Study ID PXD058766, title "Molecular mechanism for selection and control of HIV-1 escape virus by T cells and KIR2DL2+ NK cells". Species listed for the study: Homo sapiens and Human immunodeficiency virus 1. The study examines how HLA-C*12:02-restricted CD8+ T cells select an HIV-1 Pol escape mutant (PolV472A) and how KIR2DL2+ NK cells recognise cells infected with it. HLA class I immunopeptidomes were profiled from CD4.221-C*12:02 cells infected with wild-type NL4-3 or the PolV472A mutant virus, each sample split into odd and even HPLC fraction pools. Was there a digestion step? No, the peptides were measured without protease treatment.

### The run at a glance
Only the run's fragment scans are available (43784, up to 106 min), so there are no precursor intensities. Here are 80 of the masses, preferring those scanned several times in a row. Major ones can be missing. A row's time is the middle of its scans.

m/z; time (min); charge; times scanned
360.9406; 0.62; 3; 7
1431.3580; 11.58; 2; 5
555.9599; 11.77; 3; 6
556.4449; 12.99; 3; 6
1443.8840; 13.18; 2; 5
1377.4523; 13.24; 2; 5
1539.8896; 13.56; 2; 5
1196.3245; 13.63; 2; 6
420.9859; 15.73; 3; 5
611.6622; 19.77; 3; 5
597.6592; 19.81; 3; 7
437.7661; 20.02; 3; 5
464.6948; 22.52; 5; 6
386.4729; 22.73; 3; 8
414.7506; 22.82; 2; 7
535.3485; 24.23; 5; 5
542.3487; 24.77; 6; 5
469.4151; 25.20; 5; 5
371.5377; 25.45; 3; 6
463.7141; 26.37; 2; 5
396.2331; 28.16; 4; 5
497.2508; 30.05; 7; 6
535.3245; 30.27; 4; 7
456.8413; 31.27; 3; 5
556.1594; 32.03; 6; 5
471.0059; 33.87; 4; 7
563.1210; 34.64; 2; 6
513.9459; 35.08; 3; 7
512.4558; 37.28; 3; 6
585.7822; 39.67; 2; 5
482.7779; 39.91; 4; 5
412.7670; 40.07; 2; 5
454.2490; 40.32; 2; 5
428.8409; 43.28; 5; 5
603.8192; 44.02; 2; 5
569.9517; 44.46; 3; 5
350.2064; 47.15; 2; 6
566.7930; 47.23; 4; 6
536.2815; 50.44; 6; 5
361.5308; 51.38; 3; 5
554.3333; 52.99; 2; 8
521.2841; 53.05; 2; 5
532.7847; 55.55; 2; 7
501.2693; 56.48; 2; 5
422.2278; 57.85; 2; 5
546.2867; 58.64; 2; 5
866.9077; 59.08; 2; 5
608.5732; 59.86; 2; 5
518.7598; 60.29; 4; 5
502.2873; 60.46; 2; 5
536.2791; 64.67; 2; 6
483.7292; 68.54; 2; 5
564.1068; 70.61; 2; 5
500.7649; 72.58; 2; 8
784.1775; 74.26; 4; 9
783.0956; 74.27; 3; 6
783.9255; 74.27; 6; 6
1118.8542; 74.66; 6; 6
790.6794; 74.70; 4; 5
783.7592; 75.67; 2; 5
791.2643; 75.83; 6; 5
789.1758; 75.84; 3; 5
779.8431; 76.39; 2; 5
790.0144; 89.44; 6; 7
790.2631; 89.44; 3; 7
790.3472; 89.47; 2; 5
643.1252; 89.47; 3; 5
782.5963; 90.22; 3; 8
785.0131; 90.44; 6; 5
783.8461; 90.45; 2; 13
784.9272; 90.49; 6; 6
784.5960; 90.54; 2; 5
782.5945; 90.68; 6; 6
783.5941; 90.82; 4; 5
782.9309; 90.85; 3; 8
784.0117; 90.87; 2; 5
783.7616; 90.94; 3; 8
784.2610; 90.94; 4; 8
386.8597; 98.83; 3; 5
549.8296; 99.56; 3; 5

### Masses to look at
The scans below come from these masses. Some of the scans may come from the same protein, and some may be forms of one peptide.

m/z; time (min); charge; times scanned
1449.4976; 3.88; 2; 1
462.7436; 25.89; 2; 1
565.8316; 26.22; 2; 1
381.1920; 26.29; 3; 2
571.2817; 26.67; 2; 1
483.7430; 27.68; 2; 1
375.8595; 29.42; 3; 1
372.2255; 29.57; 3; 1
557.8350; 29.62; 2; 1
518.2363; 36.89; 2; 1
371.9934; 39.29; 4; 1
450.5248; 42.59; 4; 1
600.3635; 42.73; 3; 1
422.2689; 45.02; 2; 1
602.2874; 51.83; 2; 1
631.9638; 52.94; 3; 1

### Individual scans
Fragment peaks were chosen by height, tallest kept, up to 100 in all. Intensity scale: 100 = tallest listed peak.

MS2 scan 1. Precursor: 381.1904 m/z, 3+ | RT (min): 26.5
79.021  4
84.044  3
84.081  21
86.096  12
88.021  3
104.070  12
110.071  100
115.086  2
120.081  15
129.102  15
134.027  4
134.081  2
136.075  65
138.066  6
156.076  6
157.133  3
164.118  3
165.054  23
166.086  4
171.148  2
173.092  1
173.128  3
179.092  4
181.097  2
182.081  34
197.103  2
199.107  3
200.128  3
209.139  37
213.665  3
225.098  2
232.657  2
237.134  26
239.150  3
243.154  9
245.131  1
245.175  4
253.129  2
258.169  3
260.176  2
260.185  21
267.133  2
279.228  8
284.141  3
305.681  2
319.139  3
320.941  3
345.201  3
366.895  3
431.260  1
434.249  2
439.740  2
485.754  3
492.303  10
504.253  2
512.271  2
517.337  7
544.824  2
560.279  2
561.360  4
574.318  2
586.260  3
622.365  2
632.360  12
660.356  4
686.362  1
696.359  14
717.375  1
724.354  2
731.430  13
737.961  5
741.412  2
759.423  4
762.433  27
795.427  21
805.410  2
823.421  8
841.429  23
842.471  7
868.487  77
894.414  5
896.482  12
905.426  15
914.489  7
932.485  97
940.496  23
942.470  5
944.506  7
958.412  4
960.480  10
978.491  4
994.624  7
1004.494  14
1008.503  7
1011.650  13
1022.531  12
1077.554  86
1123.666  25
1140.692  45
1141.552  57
Assignments:
182.081	y1
319.139	y2
905.426	y7
1004.494	y8
237.134	b2
492.303	b4
823.421	b7
960.480	b8
586.260	y5-CH4SO
841.429	y7-CH4SO
940.496	y8-CH4SO
759.423	b7-CH4SO
805.410	b7-H2O
896.482	b8-CH4SO
942.470	b8-H2O
209.139	a2
795.427	a7
932.485	a8
1141.552	precursor
110.071	immonium H
136.075	immonium Y
Assignment: HVVRPM[Oxidation]SHY
Estimated probability: 0.99

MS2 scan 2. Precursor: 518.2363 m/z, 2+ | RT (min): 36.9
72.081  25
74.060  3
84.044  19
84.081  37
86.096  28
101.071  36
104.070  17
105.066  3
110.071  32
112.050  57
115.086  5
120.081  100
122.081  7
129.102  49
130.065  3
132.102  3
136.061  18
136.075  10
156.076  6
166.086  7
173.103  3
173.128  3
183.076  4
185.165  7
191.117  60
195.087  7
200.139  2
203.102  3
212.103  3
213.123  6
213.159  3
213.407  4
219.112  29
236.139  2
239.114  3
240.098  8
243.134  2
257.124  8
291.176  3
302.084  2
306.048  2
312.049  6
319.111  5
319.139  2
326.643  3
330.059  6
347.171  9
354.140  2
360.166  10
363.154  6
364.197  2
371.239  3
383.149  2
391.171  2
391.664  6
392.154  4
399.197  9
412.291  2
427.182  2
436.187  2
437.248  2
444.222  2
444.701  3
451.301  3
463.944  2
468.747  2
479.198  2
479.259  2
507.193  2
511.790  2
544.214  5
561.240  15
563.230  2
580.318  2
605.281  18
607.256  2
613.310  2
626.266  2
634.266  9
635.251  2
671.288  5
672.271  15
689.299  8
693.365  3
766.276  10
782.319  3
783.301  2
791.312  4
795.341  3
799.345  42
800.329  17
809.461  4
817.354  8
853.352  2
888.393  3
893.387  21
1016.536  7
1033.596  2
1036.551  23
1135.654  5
Assignments:
166.086	y1
360.166	y3
561.240	y5
689.299	y6
817.354	y7
888.393	y8
444.701	y8^2
219.112	b2
347.171	b3
544.214	y5-NH3
671.288	y6-H2O
672.271	y6-NH3
799.345	y7-H2O
800.329	y7-NH3
436.187	y8-NH3^2
853.352	b8-NH3
427.182	b8-NH3^2
191.117	a2
84.044	immonium Q-NH3
101.071	immonium Q
110.071	immonium H
120.081	immonium F
Assignment: FAQQNSGHF
Estimated probability: 0.99

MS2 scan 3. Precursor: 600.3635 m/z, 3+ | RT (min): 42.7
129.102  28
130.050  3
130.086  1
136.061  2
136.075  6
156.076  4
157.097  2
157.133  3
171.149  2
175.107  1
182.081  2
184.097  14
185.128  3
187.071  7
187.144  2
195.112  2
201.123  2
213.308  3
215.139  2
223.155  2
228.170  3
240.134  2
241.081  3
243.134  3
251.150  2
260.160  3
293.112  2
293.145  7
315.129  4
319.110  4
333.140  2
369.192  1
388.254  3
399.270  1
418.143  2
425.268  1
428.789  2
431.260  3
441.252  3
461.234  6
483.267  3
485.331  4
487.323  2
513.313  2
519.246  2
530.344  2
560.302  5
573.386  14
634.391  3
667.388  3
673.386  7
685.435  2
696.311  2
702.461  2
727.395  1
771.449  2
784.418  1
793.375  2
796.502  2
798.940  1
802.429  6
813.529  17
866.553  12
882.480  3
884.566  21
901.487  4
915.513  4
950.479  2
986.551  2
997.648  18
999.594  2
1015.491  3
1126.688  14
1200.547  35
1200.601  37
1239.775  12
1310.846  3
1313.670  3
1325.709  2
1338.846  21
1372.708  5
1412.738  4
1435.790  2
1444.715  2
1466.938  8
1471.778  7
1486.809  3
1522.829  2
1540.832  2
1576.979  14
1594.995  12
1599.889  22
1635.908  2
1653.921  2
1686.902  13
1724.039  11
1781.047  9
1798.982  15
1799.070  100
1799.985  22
Assignments:
333.140	y3
461.234	y4
560.302	y5
673.386	y6
802.429	y7
915.513	y8
986.551	y9
685.435	b6
813.529	b7
884.566	b8
997.648	b9
1126.688	b10
1239.775	b11
1338.846	b12
1466.938	b13
1594.995	b14
1724.039	b15
187.071	y2-H2O
315.129	y3-H2O
784.418	y7-H2O
796.502	b7-NH3
866.553	b8-H2O
1576.979	b14-H2O
1310.846	a12
1799.070	precursor
Assignment: KIRVTSKALELVKQEG
Estimated probability: 0.99

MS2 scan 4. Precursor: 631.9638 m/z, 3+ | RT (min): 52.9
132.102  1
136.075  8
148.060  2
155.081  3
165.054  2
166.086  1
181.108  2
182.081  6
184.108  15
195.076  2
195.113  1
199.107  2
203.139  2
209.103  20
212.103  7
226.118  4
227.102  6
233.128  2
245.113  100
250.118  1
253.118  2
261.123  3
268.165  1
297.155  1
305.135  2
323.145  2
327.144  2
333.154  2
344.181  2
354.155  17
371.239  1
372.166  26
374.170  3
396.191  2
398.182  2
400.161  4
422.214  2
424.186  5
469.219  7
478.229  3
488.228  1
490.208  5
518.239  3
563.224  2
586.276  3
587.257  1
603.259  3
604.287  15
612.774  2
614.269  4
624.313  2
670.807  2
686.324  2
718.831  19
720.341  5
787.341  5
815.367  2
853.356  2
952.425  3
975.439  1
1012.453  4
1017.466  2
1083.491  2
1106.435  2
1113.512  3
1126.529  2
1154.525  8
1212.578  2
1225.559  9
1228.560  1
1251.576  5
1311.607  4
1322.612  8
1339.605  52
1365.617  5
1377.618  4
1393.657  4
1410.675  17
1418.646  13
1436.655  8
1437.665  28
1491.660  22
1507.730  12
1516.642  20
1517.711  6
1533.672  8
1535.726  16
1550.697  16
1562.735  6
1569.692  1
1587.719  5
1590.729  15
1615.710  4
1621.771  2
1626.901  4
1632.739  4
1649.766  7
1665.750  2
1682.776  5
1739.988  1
Assignments:
148.060	y1
245.113	y2
344.181	y3
1682.776	y14
212.103	b2
1228.560	b10
1365.617	b11
1436.655	b12
718.831	b12^2
1550.697	b13
1649.766	b14
227.102	y2-H2O
1665.750	y14-NH3
195.076	b2-NH3
1418.646	b12-H2O
1533.672	b13-NH3
1632.739	b14-NH3
184.108	a2
1621.771	a14
323.145	HAN internal
372.166	YHA internal
374.170	PEF internal
422.214	HANV internal
624.313	PEFLH internal
136.075	immonium Y
Assignment: NPPEFLHETYHANVPE
Estimated probability: 0.90

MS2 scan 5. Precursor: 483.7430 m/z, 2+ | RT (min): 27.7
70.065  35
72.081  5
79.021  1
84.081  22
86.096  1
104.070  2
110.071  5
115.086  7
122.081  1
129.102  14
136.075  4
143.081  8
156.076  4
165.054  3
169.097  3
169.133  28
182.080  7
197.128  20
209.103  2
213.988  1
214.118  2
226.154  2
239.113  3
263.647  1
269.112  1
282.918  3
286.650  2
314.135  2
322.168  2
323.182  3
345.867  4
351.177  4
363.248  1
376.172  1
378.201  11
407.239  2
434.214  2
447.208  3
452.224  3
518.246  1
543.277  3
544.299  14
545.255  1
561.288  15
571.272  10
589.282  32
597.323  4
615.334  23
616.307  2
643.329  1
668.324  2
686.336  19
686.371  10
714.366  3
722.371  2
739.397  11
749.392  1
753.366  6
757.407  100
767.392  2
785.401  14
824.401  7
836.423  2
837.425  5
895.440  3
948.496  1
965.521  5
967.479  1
Assignments:
182.080	y1
378.201	y3
616.307	y5
753.366	y6
824.401	y7
895.440	y8
143.081	b2
214.118	b3
351.177	b4
452.224	b5
589.282	b6
686.336	b7
785.401	b8
434.214	b5-H2O
571.272	b6-H2O
668.324	b7-H2O
767.392	b8-H2O
115.086	a2
323.182	a4
561.288	a6
757.407	a8
376.172	HTH internal
447.208	AHTH internal
70.065	immonium P
72.081	immonium V
110.071	immonium H
136.075	immonium Y
Assignment: AAAHTHPVY
Estimated probability: 0.99

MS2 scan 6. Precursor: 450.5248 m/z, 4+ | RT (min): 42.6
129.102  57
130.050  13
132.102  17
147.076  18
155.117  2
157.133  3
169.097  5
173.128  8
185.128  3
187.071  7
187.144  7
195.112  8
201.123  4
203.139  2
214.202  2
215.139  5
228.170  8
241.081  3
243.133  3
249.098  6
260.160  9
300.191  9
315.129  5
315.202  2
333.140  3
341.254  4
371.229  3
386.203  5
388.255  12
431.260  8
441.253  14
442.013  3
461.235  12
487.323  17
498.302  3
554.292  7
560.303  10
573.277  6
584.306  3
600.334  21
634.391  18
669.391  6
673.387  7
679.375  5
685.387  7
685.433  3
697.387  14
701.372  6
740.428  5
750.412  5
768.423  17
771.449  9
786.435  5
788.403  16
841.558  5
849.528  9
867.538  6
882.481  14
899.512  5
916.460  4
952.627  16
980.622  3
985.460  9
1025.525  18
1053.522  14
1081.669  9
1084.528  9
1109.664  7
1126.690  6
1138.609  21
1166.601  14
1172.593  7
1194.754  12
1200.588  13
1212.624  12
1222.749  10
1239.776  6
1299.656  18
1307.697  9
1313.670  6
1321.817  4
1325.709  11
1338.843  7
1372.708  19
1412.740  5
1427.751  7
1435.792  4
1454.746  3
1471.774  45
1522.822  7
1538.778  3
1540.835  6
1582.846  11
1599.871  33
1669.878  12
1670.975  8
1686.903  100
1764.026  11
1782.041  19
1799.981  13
Same neutral mass as scan 3, in a different charge state and at about the same time. The peaks in common include that scan's b6, b10, b11, b12, y3, y4, y5 and y6.
Assignments:
333.140	y3
461.235	y4
560.303	y5
673.387	y6
1670.975	y15
685.433	b6
1126.690	b10
1239.776	b11
1338.843	b12
187.071	y2-H2O
315.129	y3-H2O
867.538	b8-NH3
980.622	b9-NH3
1109.664	b10-NH3
1222.749	b11-NH3
1321.817	b12-NH3
Assignment: KIRVTSKALELVKQEG
Estimated probability: 0.90

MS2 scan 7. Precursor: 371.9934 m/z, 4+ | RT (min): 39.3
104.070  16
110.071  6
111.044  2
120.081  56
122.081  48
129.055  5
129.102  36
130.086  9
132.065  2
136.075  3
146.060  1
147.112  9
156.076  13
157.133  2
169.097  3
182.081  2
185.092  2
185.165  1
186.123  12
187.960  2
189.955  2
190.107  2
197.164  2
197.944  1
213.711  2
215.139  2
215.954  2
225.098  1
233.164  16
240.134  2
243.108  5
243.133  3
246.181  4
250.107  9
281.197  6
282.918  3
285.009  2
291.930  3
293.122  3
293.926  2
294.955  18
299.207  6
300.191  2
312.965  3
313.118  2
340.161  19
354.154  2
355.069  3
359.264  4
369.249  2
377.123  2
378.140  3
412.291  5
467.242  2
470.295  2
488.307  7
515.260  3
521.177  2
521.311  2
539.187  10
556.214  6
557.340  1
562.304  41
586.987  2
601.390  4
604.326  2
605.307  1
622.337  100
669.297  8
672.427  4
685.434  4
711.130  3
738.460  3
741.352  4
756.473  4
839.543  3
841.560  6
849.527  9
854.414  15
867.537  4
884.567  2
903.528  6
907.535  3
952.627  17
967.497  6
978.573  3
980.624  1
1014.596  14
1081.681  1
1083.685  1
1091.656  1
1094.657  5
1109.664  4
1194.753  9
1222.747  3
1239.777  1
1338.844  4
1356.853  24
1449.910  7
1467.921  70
Relative to scan 3, this peptide measures about 314.12 Da lighter. Shared peaks include that scan's b6, b8, b11 and b12. Shifted by that mass: scan 3's y4 to 147.112 (y1 here), y5 to 246.181 (y2 here), y6 to 359.264 (y3 here), y7 to 488.307 (y4 here), y8 to 601.390 (y5 here).
Assignments:
147.112	y1
246.181	y2
359.264	y3
488.307	y4
601.390	y5
672.427	y6
1356.853	y12
685.434	b6
884.567	b8
1239.777	b11
1338.844	b12
129.102	y1-H2O
130.086	y1-NH3
470.295	y4-H2O
867.537	b8-NH3
980.624	b9-NH3
1109.664	b10-NH3
1222.747	b11-NH3
Assignment: KIRVTSKALELVK
Estimated probability: 0.90

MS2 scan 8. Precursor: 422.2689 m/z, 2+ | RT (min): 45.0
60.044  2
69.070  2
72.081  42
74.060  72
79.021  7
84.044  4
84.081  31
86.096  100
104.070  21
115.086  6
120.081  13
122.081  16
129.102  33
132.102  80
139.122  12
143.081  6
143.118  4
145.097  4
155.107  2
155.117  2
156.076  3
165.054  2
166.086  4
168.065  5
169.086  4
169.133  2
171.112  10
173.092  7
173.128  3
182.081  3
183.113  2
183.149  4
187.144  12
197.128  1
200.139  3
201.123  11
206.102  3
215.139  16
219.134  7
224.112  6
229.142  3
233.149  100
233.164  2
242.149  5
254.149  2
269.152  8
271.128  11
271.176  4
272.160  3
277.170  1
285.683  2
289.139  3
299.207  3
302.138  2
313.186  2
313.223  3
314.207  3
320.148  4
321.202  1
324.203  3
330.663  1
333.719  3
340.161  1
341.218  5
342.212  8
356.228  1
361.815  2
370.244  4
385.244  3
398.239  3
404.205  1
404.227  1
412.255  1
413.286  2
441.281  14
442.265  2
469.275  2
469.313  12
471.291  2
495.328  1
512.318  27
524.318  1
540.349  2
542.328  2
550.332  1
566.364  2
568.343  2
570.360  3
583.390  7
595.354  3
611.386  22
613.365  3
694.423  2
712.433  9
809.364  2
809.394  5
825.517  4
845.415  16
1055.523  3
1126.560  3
Assignments:
132.102	y1
233.149	y2
143.081	b2
271.176	b3
342.212	b4
441.281	b5
512.318	b6
611.386	b7
712.433	b8
215.139	y2-H2O
314.207	y3-H2O
385.244	y4-H2O
254.149	b3-NH3
324.203	b4-H2O
694.423	b8-H2O
115.086	a2
413.286	a5
583.390	a7
143.118	AV-CO internal
171.112	AV internal
173.128	VT-CO internal
183.113	VT-H2O internal
200.139	AK internal
201.123	VT internal
242.149	AVA internal
272.160	AVT internal
299.207	KAV internal
341.218	AVAV internal
370.244	AKAV internal
72.081	immonium V
74.060	immonium T
84.081	immonium K-NH3
86.096	immonium L/I
Assignment: AAKAVAVTL
Estimated probability: 0.98

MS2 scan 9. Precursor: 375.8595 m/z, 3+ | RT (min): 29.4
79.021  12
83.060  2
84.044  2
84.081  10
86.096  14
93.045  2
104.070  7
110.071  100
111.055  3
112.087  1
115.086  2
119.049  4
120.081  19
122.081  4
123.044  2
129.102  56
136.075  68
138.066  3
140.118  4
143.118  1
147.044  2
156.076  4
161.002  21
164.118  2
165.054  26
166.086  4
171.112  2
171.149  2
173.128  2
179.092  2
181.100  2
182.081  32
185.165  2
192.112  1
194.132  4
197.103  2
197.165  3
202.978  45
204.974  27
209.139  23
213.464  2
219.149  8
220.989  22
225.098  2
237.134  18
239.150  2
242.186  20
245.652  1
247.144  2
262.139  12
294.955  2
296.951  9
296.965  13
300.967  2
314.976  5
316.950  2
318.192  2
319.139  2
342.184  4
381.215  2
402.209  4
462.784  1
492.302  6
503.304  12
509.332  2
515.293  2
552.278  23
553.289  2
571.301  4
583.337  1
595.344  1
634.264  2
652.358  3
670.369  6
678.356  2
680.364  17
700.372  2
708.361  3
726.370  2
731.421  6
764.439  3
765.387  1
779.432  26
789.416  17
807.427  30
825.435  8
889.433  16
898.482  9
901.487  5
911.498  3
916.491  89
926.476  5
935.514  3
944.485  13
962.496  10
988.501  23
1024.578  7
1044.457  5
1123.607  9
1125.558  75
Relative to scan 1, the neutral mass is about 15.99 Da lighter. Recurring here: scan 1's b2, b4, y1 and y2. Moved by the same mass: scan 1's b7 to 807.427, b8 to 944.485, y7 to 889.433, y8 to 988.501.
Assignments:
182.081	y1
319.139	y2
634.264	y5
889.433	y7
988.501	y8
237.134	b2
492.302	b4
807.427	b7
944.485	b8
318.192	b3-H2O
789.416	b7-H2O
926.476	b8-H2O
209.139	a2
779.432	a7
916.491	a8
1125.558	precursor
110.071	immonium H
112.087	immonium R-NH3
136.075	immonium Y
Assignment: HVVRPMSHY
Estimated probability: 0.99

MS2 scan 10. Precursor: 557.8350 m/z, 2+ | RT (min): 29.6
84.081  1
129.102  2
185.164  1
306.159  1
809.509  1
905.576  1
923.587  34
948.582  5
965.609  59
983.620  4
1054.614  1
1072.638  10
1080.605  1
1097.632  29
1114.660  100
Assignments:
306.159	y2
809.509	b7
965.609	b8
948.582	b8-NH3
185.164	a2
1114.660	precursor
Assignment: VINGRIRRM
Estimated probability: 0.90

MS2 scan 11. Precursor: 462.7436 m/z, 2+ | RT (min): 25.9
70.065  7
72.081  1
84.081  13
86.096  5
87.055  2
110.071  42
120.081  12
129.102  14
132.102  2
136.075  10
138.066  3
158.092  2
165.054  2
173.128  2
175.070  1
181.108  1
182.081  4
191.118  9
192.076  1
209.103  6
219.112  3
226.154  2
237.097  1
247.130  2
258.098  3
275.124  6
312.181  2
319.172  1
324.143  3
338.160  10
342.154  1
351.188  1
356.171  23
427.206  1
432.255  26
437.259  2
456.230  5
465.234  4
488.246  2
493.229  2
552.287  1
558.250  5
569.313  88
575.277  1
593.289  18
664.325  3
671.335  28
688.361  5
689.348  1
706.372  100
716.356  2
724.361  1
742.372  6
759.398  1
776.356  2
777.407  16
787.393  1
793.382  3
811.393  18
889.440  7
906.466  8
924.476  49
Assignments:
132.102	y1
432.255	y4
569.313	y5
706.372	y6
777.407	y7
219.112	b2
356.171	b3
493.229	b4
793.382	b7
552.287	y5-NH3
688.361	y6-H2O
689.348	y6-NH3
759.398	y7-H2O
338.160	b3-H2O
776.356	b7-NH3
191.118	a2
465.234	a4
924.476	precursor
181.108	AH-CO internal
209.103	AH internal
247.130	HH-CO internal
275.124	HH internal
351.188	HGR internal
488.246	HHGR internal
86.096	immonium L/I
110.071	immonium H
120.081	immonium F
Assignment: FAHHGRSL
Estimated probability: 0.99

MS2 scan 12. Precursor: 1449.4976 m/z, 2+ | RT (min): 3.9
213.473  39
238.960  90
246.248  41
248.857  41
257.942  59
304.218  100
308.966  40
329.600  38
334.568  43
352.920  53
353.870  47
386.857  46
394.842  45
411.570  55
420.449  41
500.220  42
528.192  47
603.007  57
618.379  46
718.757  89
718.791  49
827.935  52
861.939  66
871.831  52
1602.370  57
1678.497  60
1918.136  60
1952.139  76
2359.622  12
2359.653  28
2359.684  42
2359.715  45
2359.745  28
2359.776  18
Assignments: no ion series assigned
Assignment: no reliable match

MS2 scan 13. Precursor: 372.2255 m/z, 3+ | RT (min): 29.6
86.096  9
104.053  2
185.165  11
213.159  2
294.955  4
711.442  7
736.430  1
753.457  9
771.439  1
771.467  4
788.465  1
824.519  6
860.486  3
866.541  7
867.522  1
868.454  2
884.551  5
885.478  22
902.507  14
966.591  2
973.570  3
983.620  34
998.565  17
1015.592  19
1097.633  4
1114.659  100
Assignments:
788.465	y6
902.507	y7
1015.592	y8
213.159	b2
771.439	y6-NH3
885.478	y7-NH3
998.565	y8-NH3
185.165	a2
1114.659	precursor
86.096	immonium L/I
104.053	immonium M
Assignment: VINGRIRRM
Estimated probability: 0.90

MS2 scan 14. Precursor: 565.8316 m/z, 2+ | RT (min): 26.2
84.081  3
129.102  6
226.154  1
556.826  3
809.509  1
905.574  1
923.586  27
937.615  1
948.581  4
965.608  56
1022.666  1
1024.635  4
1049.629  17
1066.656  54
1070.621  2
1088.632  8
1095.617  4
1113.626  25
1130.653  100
Assignments:
809.509	b7
965.608	b8
948.581	b8-NH3
937.615	a8
556.826	precursor-H2O^2
1130.653	precursor
Assignment: VINGRIRRM[Oxidation]
Estimated probability: 0.75

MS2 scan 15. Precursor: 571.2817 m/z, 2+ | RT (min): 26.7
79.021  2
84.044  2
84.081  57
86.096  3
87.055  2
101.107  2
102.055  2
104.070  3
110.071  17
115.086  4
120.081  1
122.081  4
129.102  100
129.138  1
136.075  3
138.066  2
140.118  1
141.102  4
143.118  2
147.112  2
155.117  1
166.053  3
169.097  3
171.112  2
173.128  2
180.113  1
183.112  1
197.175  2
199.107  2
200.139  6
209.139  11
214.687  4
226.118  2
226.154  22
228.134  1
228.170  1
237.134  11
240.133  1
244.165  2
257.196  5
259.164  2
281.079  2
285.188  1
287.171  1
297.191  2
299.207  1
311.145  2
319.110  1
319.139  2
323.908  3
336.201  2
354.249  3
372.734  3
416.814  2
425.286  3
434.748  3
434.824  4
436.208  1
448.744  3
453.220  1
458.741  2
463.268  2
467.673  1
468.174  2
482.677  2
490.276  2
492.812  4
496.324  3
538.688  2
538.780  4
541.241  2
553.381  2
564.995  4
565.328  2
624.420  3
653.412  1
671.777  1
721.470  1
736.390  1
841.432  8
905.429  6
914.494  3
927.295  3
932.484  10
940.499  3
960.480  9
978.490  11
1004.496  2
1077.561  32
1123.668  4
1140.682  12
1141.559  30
The same neutral mass as scan 1, at another charge and at about the same time. The peaks in common include scan 1's b2, b8, y2, y7 and y8.
Assignments:
319.139	y2
905.429	y7
453.220	y7^2
1004.496	y8
237.134	b2
336.201	b3
736.390	b6
960.480	b8
841.432	y7-CH4SO
940.499	y8-CH4SO
209.139	a2
932.484	a8
1141.559	precursor
110.071	immonium H
136.075	immonium Y
Assignment: HVVRPM[Oxidation]SHY
Estimated probability: 0.90

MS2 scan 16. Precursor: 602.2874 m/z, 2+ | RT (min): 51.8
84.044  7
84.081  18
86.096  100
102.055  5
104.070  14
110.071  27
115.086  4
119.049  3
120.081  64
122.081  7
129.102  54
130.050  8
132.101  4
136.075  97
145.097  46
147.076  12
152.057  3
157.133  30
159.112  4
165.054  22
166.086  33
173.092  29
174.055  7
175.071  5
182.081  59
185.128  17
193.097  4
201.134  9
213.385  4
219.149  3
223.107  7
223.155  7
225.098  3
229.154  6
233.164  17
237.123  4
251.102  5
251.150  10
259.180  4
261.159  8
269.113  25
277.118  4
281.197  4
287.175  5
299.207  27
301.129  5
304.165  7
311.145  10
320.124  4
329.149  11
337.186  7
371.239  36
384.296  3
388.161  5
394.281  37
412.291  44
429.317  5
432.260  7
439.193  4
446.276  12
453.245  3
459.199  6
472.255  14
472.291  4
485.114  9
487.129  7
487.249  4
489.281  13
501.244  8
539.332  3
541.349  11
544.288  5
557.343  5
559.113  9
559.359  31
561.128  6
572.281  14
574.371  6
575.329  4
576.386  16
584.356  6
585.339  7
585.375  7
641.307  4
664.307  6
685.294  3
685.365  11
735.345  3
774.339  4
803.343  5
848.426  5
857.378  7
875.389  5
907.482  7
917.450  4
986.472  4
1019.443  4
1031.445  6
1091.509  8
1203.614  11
Assignments:
182.081	y1
269.113	y2
1019.443	y8
185.128	b2
572.281	b5
685.365	b6
848.426	b7
251.102	y2-H2O
917.450	b8-H2O
157.133	a2
544.288	a5
388.161	YSH internal
459.199	AYSH internal
501.244	YSHI internal
86.096	immonium L/I
110.071	immonium H
136.075	immonium Y
Assignment: IAYSHIYSSY
Estimated probability: 0.99

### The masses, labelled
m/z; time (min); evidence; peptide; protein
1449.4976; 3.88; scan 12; no label; -
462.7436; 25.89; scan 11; FAHHGRSL; IRF4
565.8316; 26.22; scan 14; VINGRIRRM[Oxidation] (uncertain); BAG6, if the peptide is right
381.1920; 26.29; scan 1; HVVRPM[Oxidation]SHY; BAG6
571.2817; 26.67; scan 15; HVVRPM[Oxidation]SHY; BAG6
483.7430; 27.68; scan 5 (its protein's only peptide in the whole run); AAAHTHPVY; DYNC1I2 (or a close relative) (rests on one peptide)
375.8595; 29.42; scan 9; HVVRPMSHY; BAG6
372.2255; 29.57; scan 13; VINGRIRRM; BAG6
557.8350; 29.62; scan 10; VINGRIRRM; BAG6
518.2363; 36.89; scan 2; FAQQNSGHF; IRF4
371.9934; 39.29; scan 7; KIRVTSKALELVK; PLTP
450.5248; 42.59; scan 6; KIRVTSKALELVKQEG; PLTP
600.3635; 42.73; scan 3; KIRVTSKALELVKQEG; PLTP
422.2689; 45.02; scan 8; AAKAVAVTL; INTS5
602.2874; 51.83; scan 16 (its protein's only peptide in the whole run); IAYSHIYSSY; CYFIP2 (rests on one peptide)
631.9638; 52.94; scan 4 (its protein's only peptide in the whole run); NPPEFLHETYHANVPE; CDH11 (rests on one peptide)

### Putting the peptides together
- Scans 1, 9, 10, 13 and 15: 2 peptides of Large proline-rich protein BAG6 (BAG6, P46379). These scans cover residues 356-364 and 894-902 of its 1132 residues. Scan 14 may belong here too.
- Scans 2 and 11: 2 peptides of Interferon regulatory factor 4 (IRF4, Q15306). These scans cover residues 371-378 and 416-424 of its 451 residues.
- Scans 3, 6 and 7: 2 peptides of Phospholipid transfer protein (PLTP, P55058). These scans cover residues 23-38 of its 493 residues.